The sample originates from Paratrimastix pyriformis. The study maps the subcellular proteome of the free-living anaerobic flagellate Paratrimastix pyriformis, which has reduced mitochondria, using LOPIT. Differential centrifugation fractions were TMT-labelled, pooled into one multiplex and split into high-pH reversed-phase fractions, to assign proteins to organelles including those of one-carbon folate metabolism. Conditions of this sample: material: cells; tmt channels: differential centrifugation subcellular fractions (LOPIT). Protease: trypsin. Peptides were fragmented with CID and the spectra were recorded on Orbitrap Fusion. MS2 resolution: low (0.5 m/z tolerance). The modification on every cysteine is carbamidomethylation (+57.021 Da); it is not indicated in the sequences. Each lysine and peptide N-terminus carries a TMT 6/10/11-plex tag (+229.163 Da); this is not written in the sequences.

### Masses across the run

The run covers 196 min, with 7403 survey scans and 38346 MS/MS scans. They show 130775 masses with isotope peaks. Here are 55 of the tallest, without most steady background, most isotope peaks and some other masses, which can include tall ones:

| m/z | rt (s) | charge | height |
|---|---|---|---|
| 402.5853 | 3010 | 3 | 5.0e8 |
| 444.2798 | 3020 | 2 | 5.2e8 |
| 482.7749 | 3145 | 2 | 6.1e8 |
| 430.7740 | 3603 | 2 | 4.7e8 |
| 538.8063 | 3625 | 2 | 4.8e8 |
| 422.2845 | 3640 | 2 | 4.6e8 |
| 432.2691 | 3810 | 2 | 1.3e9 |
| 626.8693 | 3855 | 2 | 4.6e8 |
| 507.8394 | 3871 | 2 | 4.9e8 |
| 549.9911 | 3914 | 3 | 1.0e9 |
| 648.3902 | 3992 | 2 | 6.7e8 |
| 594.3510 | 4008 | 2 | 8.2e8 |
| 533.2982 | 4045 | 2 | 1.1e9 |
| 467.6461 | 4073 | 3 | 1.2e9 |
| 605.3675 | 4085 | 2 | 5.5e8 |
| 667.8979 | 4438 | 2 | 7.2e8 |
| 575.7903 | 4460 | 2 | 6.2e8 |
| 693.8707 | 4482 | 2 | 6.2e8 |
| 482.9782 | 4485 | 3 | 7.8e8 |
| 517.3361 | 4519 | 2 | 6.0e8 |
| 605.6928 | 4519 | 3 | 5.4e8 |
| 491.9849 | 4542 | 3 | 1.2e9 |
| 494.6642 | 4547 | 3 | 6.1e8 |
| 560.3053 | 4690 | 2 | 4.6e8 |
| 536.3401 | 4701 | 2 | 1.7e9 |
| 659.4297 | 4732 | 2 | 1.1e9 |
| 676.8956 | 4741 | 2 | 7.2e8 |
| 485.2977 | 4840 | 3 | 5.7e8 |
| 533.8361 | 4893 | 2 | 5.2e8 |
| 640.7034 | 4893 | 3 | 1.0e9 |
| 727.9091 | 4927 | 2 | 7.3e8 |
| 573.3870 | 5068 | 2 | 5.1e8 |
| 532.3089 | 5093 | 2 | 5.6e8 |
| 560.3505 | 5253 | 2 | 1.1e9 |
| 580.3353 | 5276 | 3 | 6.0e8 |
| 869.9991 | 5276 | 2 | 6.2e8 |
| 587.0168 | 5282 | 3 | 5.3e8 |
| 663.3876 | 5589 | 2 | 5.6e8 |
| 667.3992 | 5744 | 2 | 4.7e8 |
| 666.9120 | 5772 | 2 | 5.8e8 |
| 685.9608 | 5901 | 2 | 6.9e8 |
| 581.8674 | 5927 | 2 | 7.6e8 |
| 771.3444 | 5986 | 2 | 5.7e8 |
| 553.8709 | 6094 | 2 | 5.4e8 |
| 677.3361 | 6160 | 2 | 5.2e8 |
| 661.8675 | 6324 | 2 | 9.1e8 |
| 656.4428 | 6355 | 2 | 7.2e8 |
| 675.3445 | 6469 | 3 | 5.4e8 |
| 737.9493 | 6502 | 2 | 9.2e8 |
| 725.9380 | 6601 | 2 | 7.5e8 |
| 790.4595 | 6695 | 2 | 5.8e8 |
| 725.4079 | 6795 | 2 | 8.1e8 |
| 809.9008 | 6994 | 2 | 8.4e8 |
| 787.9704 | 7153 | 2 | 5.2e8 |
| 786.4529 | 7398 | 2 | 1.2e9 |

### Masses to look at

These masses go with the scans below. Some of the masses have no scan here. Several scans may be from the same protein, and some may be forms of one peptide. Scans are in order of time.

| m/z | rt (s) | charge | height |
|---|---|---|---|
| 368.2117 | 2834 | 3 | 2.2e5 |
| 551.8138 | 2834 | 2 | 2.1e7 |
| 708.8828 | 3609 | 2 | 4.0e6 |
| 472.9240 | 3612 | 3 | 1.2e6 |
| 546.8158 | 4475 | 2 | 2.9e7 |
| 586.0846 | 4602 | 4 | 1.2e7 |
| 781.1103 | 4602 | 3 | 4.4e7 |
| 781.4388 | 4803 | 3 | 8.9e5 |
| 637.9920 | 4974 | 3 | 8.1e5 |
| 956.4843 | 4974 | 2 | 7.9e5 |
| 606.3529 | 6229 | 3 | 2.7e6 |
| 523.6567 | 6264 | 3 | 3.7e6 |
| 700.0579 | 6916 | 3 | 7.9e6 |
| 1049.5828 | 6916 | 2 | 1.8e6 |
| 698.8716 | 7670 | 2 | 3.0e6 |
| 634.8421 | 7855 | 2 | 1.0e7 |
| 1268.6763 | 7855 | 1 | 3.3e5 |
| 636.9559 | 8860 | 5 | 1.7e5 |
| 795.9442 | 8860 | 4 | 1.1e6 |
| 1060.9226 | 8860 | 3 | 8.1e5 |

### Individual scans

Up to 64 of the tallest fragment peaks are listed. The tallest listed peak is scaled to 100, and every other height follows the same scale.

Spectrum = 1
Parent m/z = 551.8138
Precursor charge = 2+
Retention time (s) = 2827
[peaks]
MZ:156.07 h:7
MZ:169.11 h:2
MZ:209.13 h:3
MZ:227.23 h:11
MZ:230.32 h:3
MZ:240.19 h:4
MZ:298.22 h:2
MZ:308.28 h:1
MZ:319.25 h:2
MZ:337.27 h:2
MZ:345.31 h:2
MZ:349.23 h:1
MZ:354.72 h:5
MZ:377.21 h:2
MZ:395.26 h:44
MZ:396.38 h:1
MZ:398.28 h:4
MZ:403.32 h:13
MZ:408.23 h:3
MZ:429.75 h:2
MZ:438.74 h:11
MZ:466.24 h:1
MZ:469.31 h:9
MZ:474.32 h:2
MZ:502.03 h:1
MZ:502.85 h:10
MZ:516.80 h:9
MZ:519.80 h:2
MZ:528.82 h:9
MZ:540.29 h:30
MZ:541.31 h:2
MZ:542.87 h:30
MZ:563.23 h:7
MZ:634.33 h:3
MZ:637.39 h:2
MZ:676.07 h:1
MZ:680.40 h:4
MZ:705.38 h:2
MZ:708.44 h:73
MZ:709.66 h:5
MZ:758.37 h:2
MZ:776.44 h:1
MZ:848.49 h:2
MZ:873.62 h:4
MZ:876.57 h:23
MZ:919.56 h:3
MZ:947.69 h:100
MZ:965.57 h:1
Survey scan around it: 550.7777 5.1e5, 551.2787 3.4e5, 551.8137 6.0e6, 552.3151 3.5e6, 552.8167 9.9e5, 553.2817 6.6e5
Peptide: PAAAPAPAAH (0.99)
Matched peaks:
156.07  y1
209.13  y2-H2O
227.23  y2
377.21  y4-H2O
395.26  y4
396.38  y4 13C
398.28  b2
469.31  b3
540.29  b4
541.31  b4 13C
542.87  precursor-H2O²⁺
563.23  y6
634.33  y7
637.39  b5
680.40  a6
708.44  b6
876.57  b8
919.56  a9
947.69  b9

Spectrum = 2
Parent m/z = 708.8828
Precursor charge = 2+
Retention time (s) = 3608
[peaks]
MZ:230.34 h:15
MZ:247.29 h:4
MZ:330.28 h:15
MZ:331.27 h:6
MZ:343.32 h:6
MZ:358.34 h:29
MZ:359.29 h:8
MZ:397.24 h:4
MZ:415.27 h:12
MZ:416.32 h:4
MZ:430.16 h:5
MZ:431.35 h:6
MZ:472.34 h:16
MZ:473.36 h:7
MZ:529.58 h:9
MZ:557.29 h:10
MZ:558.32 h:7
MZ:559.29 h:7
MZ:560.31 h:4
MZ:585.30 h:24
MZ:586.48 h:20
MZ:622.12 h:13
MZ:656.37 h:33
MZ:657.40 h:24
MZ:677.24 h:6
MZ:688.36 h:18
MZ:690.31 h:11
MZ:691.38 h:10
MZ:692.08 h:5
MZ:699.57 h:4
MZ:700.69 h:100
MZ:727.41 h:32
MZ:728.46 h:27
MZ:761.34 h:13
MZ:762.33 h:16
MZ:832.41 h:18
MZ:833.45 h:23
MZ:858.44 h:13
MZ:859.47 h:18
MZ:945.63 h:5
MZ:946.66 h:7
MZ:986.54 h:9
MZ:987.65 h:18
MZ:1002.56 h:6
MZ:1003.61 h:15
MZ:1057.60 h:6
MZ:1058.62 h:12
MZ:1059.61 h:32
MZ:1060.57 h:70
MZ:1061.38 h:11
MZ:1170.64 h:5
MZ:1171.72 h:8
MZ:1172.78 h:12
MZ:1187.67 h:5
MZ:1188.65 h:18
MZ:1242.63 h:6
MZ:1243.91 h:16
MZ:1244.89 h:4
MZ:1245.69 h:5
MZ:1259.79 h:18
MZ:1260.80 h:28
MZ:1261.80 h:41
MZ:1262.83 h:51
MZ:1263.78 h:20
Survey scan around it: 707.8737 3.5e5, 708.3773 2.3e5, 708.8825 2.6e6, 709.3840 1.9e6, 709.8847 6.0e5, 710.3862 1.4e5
Peptide: QGGLAAMQANAR (0.99)
Matched peaks:
330.28  a1
358.34  b1
359.29  b1 13C
397.24  b2-H2O
415.27  b2
416.32  b2 13C
431.35  y4
472.34  b3
557.29  a4
585.30  b4
656.37  b5
690.31  y6
700.69  precursor-NH3²⁺
727.41  b6
761.34  y7
832.41  y8
858.44  b7
945.63  y9
986.54  b8
1002.56  y10
1057.60  b9
1059.61  y11
1171.72  b10
1242.63  b11

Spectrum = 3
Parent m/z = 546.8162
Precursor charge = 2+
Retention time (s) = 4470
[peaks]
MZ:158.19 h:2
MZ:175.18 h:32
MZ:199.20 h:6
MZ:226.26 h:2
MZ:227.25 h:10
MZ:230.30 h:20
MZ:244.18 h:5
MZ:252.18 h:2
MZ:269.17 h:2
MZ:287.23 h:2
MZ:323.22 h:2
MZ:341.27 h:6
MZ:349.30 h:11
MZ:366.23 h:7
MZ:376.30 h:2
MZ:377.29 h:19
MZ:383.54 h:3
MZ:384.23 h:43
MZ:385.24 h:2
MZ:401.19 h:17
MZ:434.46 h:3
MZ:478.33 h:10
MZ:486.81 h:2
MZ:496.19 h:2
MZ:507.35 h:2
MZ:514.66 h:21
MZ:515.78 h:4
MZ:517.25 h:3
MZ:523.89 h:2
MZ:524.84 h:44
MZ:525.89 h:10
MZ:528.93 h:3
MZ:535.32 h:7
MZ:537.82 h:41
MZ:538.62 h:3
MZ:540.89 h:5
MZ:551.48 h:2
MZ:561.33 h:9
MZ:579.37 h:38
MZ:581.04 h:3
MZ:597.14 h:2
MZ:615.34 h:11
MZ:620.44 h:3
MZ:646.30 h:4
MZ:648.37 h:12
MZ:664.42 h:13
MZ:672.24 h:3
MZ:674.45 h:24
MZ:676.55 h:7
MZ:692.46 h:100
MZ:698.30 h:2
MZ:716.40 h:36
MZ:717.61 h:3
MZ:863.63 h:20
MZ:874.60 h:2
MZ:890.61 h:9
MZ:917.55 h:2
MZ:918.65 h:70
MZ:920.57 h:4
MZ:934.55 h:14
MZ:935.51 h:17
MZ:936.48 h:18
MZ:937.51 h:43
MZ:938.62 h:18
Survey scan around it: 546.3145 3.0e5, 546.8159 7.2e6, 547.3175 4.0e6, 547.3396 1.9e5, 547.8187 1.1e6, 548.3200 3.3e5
Peptide: FTTIPER (0.99)
Matched peaks:
175.18  y1
349.30  a1
377.29  b1
384.23  y3-NH3
385.24  y3-NH3 13C
401.19  y3
478.33  b2
537.82  precursor-H2O²⁺
561.33  b3-H2O
579.37  b3
615.34  y5
664.42  a4
674.45  b4-H2O
692.46  b4
716.40  y6
918.65  b6

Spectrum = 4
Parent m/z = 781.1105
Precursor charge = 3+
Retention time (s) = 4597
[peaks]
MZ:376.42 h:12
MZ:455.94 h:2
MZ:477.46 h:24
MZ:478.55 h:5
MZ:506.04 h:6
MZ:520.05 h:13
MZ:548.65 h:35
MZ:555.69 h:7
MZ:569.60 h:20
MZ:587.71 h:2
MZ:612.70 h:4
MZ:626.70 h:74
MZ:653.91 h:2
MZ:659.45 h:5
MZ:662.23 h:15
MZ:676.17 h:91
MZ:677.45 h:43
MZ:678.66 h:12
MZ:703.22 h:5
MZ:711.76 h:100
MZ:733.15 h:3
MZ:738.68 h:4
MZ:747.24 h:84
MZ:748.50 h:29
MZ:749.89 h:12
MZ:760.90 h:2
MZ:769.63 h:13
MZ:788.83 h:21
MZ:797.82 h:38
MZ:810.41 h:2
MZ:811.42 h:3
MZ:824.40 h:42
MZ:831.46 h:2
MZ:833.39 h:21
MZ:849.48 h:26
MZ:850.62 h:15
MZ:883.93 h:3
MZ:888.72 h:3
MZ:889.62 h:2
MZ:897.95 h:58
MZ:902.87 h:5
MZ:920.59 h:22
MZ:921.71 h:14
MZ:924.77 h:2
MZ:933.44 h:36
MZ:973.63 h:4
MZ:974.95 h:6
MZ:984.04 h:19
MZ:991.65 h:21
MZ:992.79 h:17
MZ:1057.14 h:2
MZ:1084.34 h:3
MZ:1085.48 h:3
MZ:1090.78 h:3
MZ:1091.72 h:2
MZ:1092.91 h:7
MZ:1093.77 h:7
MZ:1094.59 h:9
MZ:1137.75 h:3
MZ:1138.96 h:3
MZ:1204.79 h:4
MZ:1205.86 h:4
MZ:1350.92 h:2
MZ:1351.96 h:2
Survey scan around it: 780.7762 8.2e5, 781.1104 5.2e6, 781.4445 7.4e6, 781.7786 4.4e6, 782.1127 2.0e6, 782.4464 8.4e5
Peptide: KYCQVNVAATAEATK (0.99)
Matched peaks:
376.42  y1
455.94  b3²⁺
477.46  y2
478.55  y2 13C
520.05  b4²⁺
569.60  b5²⁺
626.70  b6²⁺
659.45  y4-H2O
676.17  b7²⁺
677.45  y4
711.76  b8²⁺
747.24  b9²⁺
748.50  y5
788.83  b10-H2O²⁺ or b10-NH3²⁺
797.82  b10²⁺
831.46  y6-H2O
833.39  b11²⁺
849.48  y6
850.62  y6 13C
897.95  b12²⁺
920.59  y7
921.71  y7 13C
933.44  b13²⁺
973.63  y8-H2O
991.65  y8
992.79  y8 13C
1090.78  y9
1091.72  y9 13C
1137.75  b5
1204.79  y10
1205.86  y10 13C
1350.92  b7
1351.96  b7 13C

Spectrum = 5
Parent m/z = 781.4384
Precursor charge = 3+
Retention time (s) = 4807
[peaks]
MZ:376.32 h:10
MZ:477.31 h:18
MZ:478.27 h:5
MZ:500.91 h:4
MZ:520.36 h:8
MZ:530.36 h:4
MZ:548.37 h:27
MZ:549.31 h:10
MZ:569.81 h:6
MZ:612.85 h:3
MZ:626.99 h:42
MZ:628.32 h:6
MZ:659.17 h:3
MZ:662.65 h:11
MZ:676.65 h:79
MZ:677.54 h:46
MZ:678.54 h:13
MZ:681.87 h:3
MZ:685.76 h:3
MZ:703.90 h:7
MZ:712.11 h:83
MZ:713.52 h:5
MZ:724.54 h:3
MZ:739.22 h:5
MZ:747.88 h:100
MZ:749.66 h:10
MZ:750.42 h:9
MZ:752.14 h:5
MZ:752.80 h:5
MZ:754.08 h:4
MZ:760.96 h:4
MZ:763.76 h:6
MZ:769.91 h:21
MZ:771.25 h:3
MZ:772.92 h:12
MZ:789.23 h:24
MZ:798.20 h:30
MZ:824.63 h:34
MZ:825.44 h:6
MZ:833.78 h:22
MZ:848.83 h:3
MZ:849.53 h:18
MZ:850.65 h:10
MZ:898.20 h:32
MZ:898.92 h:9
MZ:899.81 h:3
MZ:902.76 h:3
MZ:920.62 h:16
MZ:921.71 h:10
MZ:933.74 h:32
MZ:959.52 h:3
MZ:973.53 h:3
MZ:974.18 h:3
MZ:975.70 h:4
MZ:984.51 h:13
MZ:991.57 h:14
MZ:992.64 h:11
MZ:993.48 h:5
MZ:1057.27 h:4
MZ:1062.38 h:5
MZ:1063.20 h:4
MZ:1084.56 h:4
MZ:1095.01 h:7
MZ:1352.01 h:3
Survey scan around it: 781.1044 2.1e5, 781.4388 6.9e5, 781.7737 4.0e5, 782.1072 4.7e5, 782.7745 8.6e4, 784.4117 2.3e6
Compared with scan 4, the neutral mass is about 0.98 Da heavier. Shared peaks include that scan's b11²⁺, b12²⁺, b13²⁺, y1, y2, y6, y7 and y8.
Peptide: KYCQ(deam)VNVAATAEATK (0.95)
Matched peaks:
376.32  y1
477.31  y2
478.27  y2 13C
520.36  b4²⁺
530.36  y3-H2O
548.37  y3
549.31  y3 13C
569.81  b5²⁺
626.99  b6²⁺
676.65  b7²⁺
712.11  b8²⁺
747.88  b9²⁺
789.23  b10-H2O²⁺
798.20  b10²⁺
824.63  b11-H2O²⁺
833.78  b11²⁺
849.53  y6
850.65  y6 13C
898.20  b12²⁺
920.62  y7
921.71  y7 13C
933.74  b13²⁺
984.51  b14²⁺
991.57  y8

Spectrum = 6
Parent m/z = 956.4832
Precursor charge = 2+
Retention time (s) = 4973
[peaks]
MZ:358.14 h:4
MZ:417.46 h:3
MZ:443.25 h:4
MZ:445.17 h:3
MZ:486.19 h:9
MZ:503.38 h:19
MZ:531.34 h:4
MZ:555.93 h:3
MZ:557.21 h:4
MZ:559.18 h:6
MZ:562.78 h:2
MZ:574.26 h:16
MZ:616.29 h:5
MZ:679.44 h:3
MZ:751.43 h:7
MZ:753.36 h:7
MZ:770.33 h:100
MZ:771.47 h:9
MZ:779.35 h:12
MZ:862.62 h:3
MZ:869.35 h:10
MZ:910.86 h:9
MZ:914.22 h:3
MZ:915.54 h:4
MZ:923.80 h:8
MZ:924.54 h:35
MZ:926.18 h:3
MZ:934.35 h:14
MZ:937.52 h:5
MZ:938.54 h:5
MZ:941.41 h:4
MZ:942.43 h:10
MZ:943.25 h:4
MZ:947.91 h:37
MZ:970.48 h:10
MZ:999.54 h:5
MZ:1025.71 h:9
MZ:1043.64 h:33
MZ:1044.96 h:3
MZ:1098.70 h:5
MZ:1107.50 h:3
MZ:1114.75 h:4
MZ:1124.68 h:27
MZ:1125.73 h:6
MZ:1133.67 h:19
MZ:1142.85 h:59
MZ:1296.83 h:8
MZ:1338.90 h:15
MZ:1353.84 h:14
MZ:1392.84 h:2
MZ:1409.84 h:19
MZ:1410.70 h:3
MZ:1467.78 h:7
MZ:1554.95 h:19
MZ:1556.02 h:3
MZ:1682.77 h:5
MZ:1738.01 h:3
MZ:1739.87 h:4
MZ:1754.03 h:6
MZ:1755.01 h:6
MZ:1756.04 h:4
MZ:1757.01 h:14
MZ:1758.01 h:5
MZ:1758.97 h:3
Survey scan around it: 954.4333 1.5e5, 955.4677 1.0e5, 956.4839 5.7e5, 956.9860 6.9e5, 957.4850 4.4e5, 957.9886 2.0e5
Peptide: QSNGYYTVPVAPACR (0.99)
Matched peaks:
358.14  b1
417.46  a2
486.19  y9²⁺ or y4-NH3
503.38  y4
531.34  a3
557.21  y5-NH3
574.26  y5
616.29  b4
751.43  a5
753.36  y7-NH3
770.33  y7
771.47  y7 13C
779.35  b5
869.35  y8
924.54  b6-H2O
942.43  b6
943.25  b6 13C
947.91  precursor-H2O²⁺
970.48  y9
1025.71  b7-H2O
1043.64  b7
1114.75  a8
1124.68  b8-H2O
1133.67  y10
1142.85  b8
1296.83  y11
1338.90  b10
1353.84  y12
1392.84  b11-NH3
1409.84  b11
1410.70  b11 13C
1467.78  y13
1554.95  y14
1556.02  y14 13C
1738.01  b14

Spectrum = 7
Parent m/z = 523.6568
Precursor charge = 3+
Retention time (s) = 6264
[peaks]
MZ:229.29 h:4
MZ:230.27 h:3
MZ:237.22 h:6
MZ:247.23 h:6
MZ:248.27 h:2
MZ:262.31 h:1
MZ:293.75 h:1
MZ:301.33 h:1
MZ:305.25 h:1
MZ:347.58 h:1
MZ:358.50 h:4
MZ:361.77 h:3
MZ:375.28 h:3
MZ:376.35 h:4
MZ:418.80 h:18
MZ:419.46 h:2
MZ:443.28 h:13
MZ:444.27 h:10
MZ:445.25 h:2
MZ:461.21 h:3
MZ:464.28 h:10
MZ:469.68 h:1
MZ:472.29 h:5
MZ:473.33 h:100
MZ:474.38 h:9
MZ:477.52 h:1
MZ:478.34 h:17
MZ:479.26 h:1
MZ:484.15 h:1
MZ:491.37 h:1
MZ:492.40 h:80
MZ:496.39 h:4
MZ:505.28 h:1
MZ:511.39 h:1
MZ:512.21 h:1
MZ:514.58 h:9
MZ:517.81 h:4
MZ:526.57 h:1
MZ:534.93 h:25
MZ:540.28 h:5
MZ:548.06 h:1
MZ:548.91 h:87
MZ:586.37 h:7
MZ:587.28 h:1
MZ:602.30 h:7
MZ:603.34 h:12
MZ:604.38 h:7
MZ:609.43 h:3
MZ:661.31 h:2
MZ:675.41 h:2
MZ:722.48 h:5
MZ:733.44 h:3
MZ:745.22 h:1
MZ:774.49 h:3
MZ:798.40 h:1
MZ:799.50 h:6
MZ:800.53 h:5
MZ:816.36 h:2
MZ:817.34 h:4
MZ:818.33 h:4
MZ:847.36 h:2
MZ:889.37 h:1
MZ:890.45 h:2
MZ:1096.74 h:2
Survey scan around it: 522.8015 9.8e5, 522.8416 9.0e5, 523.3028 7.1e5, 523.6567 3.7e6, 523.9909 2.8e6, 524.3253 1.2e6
Peptide: EHLLNFLPK (0.99)
Matched peaks:
237.22  y2²⁺
361.77  b4²⁺
376.35  y1
418.80  b5²⁺
473.33  y2
474.38  y2 13C
478.34  b2-H2O
479.26  b2-H2O 13C
492.40  b6²⁺
496.39  b2
517.81  precursor-H2O³⁺
548.91  b7²⁺
586.37  y3
587.28  y3 13C
609.43  b3
722.48  b4
733.44  y4
1096.74  b7

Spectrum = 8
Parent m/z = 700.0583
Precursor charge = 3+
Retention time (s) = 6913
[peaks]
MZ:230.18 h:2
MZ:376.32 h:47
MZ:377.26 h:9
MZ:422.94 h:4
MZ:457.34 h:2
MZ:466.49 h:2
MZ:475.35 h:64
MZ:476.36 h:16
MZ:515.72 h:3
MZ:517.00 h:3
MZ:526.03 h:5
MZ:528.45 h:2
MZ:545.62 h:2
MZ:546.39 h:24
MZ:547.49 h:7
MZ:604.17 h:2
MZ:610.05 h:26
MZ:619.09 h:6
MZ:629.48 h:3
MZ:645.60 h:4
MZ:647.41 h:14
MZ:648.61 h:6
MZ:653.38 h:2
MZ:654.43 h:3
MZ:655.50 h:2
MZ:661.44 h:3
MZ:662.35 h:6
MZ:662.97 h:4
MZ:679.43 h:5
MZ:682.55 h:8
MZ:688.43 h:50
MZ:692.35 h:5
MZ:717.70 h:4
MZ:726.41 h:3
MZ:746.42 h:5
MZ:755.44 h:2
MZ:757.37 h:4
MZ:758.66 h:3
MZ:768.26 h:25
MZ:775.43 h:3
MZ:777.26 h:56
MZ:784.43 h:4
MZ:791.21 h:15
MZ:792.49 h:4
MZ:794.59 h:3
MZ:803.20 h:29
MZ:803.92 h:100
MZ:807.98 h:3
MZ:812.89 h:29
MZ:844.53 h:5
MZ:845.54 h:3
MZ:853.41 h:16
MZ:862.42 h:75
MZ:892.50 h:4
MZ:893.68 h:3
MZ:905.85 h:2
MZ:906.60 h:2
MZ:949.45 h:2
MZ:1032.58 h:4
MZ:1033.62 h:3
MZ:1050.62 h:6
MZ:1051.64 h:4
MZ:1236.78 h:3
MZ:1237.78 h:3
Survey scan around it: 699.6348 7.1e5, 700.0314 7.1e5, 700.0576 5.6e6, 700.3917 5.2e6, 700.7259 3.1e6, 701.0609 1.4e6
Peptide: ADYIVTGTWSQTAVK (0.99)
Matched peaks:
376.32  y1
377.26  y1 13C
457.34  y2-H2O
475.35  y2
476.36  y2 13C
528.45  y3-H2O
546.39  y3
547.49  y3 13C
610.05  b9-H2O²⁺
629.48  y4-H2O
647.41  y4
654.43  y10²⁺
662.35  b10²⁺
692.35  b4
726.41  b11²⁺
768.26  b12-H2O²⁺ or b12-NH3²⁺
775.43  y5
777.26  b12²⁺
812.89  b13²⁺
844.53  y6-H2O
853.41  b14-H2O²⁺ or b14-NH3²⁺
862.42  y6
892.50  b6
893.68  b6 13C
949.45  b7
1032.58  b8-H2O
1033.62  b8-H2O 13C
1050.62  b8
1051.64  b8 13C
1236.78  b9

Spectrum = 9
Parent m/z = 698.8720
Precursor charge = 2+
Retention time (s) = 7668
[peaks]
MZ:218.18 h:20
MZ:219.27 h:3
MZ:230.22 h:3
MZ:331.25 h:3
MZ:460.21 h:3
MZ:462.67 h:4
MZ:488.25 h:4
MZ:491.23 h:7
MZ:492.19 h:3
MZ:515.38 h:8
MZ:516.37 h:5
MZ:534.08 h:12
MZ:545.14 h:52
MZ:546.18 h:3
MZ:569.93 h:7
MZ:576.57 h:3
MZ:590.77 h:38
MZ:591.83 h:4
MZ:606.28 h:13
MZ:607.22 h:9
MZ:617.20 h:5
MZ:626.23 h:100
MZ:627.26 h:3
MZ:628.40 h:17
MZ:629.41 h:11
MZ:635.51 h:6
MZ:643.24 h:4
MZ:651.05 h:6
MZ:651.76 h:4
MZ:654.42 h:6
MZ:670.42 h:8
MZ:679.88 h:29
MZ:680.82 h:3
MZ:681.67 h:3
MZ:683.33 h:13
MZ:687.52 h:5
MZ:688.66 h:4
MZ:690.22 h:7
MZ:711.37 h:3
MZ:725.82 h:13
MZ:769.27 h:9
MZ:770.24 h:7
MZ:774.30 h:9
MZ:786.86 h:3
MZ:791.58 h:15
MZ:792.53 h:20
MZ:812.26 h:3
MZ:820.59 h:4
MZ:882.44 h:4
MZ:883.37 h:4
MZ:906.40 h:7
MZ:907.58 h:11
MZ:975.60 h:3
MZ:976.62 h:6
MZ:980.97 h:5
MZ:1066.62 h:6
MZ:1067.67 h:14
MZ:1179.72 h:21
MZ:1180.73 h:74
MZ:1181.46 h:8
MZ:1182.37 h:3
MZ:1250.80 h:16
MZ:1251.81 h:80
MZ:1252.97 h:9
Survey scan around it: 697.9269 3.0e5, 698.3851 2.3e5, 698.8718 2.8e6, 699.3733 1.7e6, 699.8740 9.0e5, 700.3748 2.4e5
Peptide: ATLLYDCIAQ (0.90)
Matched peaks:
218.18  y2
331.25  y3
491.23  y4
492.19  y4 13C
515.38  b3
606.28  y5
628.40  b4
769.27  y6
791.58  b5
882.44  y7
1066.62  b7
1179.72  b8
1250.80  b9

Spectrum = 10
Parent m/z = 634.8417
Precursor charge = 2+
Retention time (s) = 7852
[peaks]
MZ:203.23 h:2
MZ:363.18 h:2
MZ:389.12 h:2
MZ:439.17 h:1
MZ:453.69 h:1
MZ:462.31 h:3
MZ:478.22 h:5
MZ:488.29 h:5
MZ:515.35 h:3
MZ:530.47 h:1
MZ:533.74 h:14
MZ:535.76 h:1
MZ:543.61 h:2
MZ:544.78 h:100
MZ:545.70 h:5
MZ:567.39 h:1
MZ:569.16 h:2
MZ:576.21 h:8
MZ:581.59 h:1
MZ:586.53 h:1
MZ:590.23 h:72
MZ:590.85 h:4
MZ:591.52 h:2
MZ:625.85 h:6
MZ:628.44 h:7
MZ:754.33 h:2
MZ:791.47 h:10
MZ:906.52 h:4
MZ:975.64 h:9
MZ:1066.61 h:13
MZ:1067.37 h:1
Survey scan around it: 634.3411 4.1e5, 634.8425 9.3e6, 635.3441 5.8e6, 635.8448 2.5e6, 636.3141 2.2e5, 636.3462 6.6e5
Against scan 9, this peptide measures about 128.06 Da lighter. The peaks in common include that scan's b3, b4, b5 and b7. Shifted by that mass: that scan's y3 to 203.23 (y2 here), y4 to 363.18 (y3 here), y5 to 478.22 (y4 here), y7 to 754.33 (y6 here).
Peptide: ATLLYDCIA (0.90)
Matched peaks:
203.23  y2
363.18  y3
478.22  y4
515.35  b3
625.85  precursor-H2O²⁺
628.44  b4
754.33  y6
791.47  b5
906.52  b6
1066.61  b7

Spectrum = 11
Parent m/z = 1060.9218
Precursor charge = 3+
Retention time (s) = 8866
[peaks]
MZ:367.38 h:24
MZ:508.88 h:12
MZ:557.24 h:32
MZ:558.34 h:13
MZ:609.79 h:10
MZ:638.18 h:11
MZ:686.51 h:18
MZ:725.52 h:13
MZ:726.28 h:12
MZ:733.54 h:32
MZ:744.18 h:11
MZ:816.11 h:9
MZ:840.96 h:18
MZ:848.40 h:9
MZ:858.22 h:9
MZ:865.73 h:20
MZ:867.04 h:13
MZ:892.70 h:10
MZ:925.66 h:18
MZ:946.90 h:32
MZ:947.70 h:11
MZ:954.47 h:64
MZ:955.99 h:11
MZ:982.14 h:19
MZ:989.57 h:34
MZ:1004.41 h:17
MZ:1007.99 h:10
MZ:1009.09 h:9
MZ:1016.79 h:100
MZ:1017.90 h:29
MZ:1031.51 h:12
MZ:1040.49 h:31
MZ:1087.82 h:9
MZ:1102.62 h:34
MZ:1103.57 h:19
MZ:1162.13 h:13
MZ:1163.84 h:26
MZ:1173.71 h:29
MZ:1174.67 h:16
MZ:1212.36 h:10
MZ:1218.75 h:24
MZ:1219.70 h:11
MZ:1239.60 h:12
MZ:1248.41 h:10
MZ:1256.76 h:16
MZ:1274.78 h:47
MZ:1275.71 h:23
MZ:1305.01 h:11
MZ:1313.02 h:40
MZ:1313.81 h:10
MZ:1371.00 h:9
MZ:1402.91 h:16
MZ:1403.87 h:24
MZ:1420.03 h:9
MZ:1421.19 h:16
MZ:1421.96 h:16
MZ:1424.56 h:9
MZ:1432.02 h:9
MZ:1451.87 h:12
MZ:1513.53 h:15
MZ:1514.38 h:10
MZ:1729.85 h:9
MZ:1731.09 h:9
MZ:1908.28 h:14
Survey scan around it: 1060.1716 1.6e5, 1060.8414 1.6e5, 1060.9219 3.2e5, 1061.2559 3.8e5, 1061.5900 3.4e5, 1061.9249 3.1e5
Peptide: IVDEATMIATPEFLEQFPADKK (0.99)
Matched peaks:
367.38  y2²⁺
508.88  y5²⁺
557.24  b3
558.34  b3 13C
686.51  b4 or b11²⁺
733.54  y2
840.96  y10²⁺
848.40  y3
946.90  y21³⁺
954.47  y12²⁺
989.57  b7
1016.79  y5
1017.90  y5 13C
1040.49  y14²⁺
1087.82  y15-H2O²⁺
1102.62  b8
1103.57  b8 13C
1162.13  y16²⁺
1163.84  y6
1173.71  b9
1174.67  b9 13C
1248.41  y18²⁺
1256.76  b10-H2O
1274.78  b10
1275.71  b10 13C
1313.02  y19²⁺
1402.91  y8-H2O
1420.03  y21²⁺

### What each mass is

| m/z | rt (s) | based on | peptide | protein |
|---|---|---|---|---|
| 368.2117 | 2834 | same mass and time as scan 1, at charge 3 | PAAAPAPAAH | Phosphoserine aminotransferase (A0ABQ8URU9) |
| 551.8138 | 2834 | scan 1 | PAAAPAPAAH | Phosphoserine aminotransferase (A0ABQ8URU9) |
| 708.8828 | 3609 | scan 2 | QGGLAAMQANAR | Phosphoserine aminotransferase (A0ABQ8URU9) |
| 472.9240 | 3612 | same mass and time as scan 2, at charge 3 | QGGLAAMQANAR | Phosphoserine aminotransferase (A0ABQ8URU9) |
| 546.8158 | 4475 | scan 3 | FTTIPER | Phosphoserine aminotransferase (A0ABQ8URU9) |
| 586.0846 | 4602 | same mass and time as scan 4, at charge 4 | KYCQVNVAATAEATK | Phosphoserine aminotransferase (A0ABQ8URU9) |
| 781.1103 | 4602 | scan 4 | KYCQVNVAATAEATK | Phosphoserine aminotransferase (A0ABQ8URU9) |
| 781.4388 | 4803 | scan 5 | KYCQ(deam)VNVAATAEATK | Phosphoserine aminotransferase (A0ABQ8URU9) |
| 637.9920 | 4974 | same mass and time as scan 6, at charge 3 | QSNGYYTVPVAPACR | Phosphoserine aminotransferase (A0ABQ8URU9) |
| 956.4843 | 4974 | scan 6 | QSNGYYTVPVAPACR | Phosphoserine aminotransferase (A0ABQ8URU9) |
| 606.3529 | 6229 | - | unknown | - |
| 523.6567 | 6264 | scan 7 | EHLLNFLPK | Ubiquitin hydrolase (A0ABQ8UTZ8) |
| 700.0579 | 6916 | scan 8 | ADYIVTGTWSQTAVK | Phosphoserine aminotransferase (A0ABQ8URU9) |
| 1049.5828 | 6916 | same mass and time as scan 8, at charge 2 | ADYIVTGTWSQTAVK | Phosphoserine aminotransferase (A0ABQ8URU9) |
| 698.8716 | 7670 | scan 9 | ATLLYDCIAQ | Phosphoserine aminotransferase (A0ABQ8URU9) |
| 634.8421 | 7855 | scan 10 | ATLLYDCIA | Phosphoserine aminotransferase (A0ABQ8URU9) |
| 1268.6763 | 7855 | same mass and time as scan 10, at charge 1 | ATLLYDCIA | Phosphoserine aminotransferase (A0ABQ8URU9) |
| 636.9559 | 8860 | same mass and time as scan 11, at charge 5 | IVDEATMIATPEFLEQFPADKK | Ubiquitin hydrolase (A0ABQ8UTZ8) |
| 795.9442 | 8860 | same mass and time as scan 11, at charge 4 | IVDEATMIATPEFLEQFPADKK | Ubiquitin hydrolase (A0ABQ8UTZ8) |
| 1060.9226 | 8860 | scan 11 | IVDEATMIATPEFLEQFPADKK | Ubiquitin hydrolase (A0ABQ8UTZ8) |

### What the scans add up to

- Scans 1, 2, 3, 4, 5, 6, 8, 9 and 10: 8 peptides of Phosphoserine aminotransferase (PAPYR_1542, A0ABQ8URU9). These scans cover residues 99-113, 117-138, 265-276, 279-302 and 378-387 of its 387 residues.
- Scans 7 and 11: 2 peptides of Ubiquitin hydrolase (PAPYR_2143, A0ABQ8UTZ8). These scans cover residues 31-61 of its 1074 residues.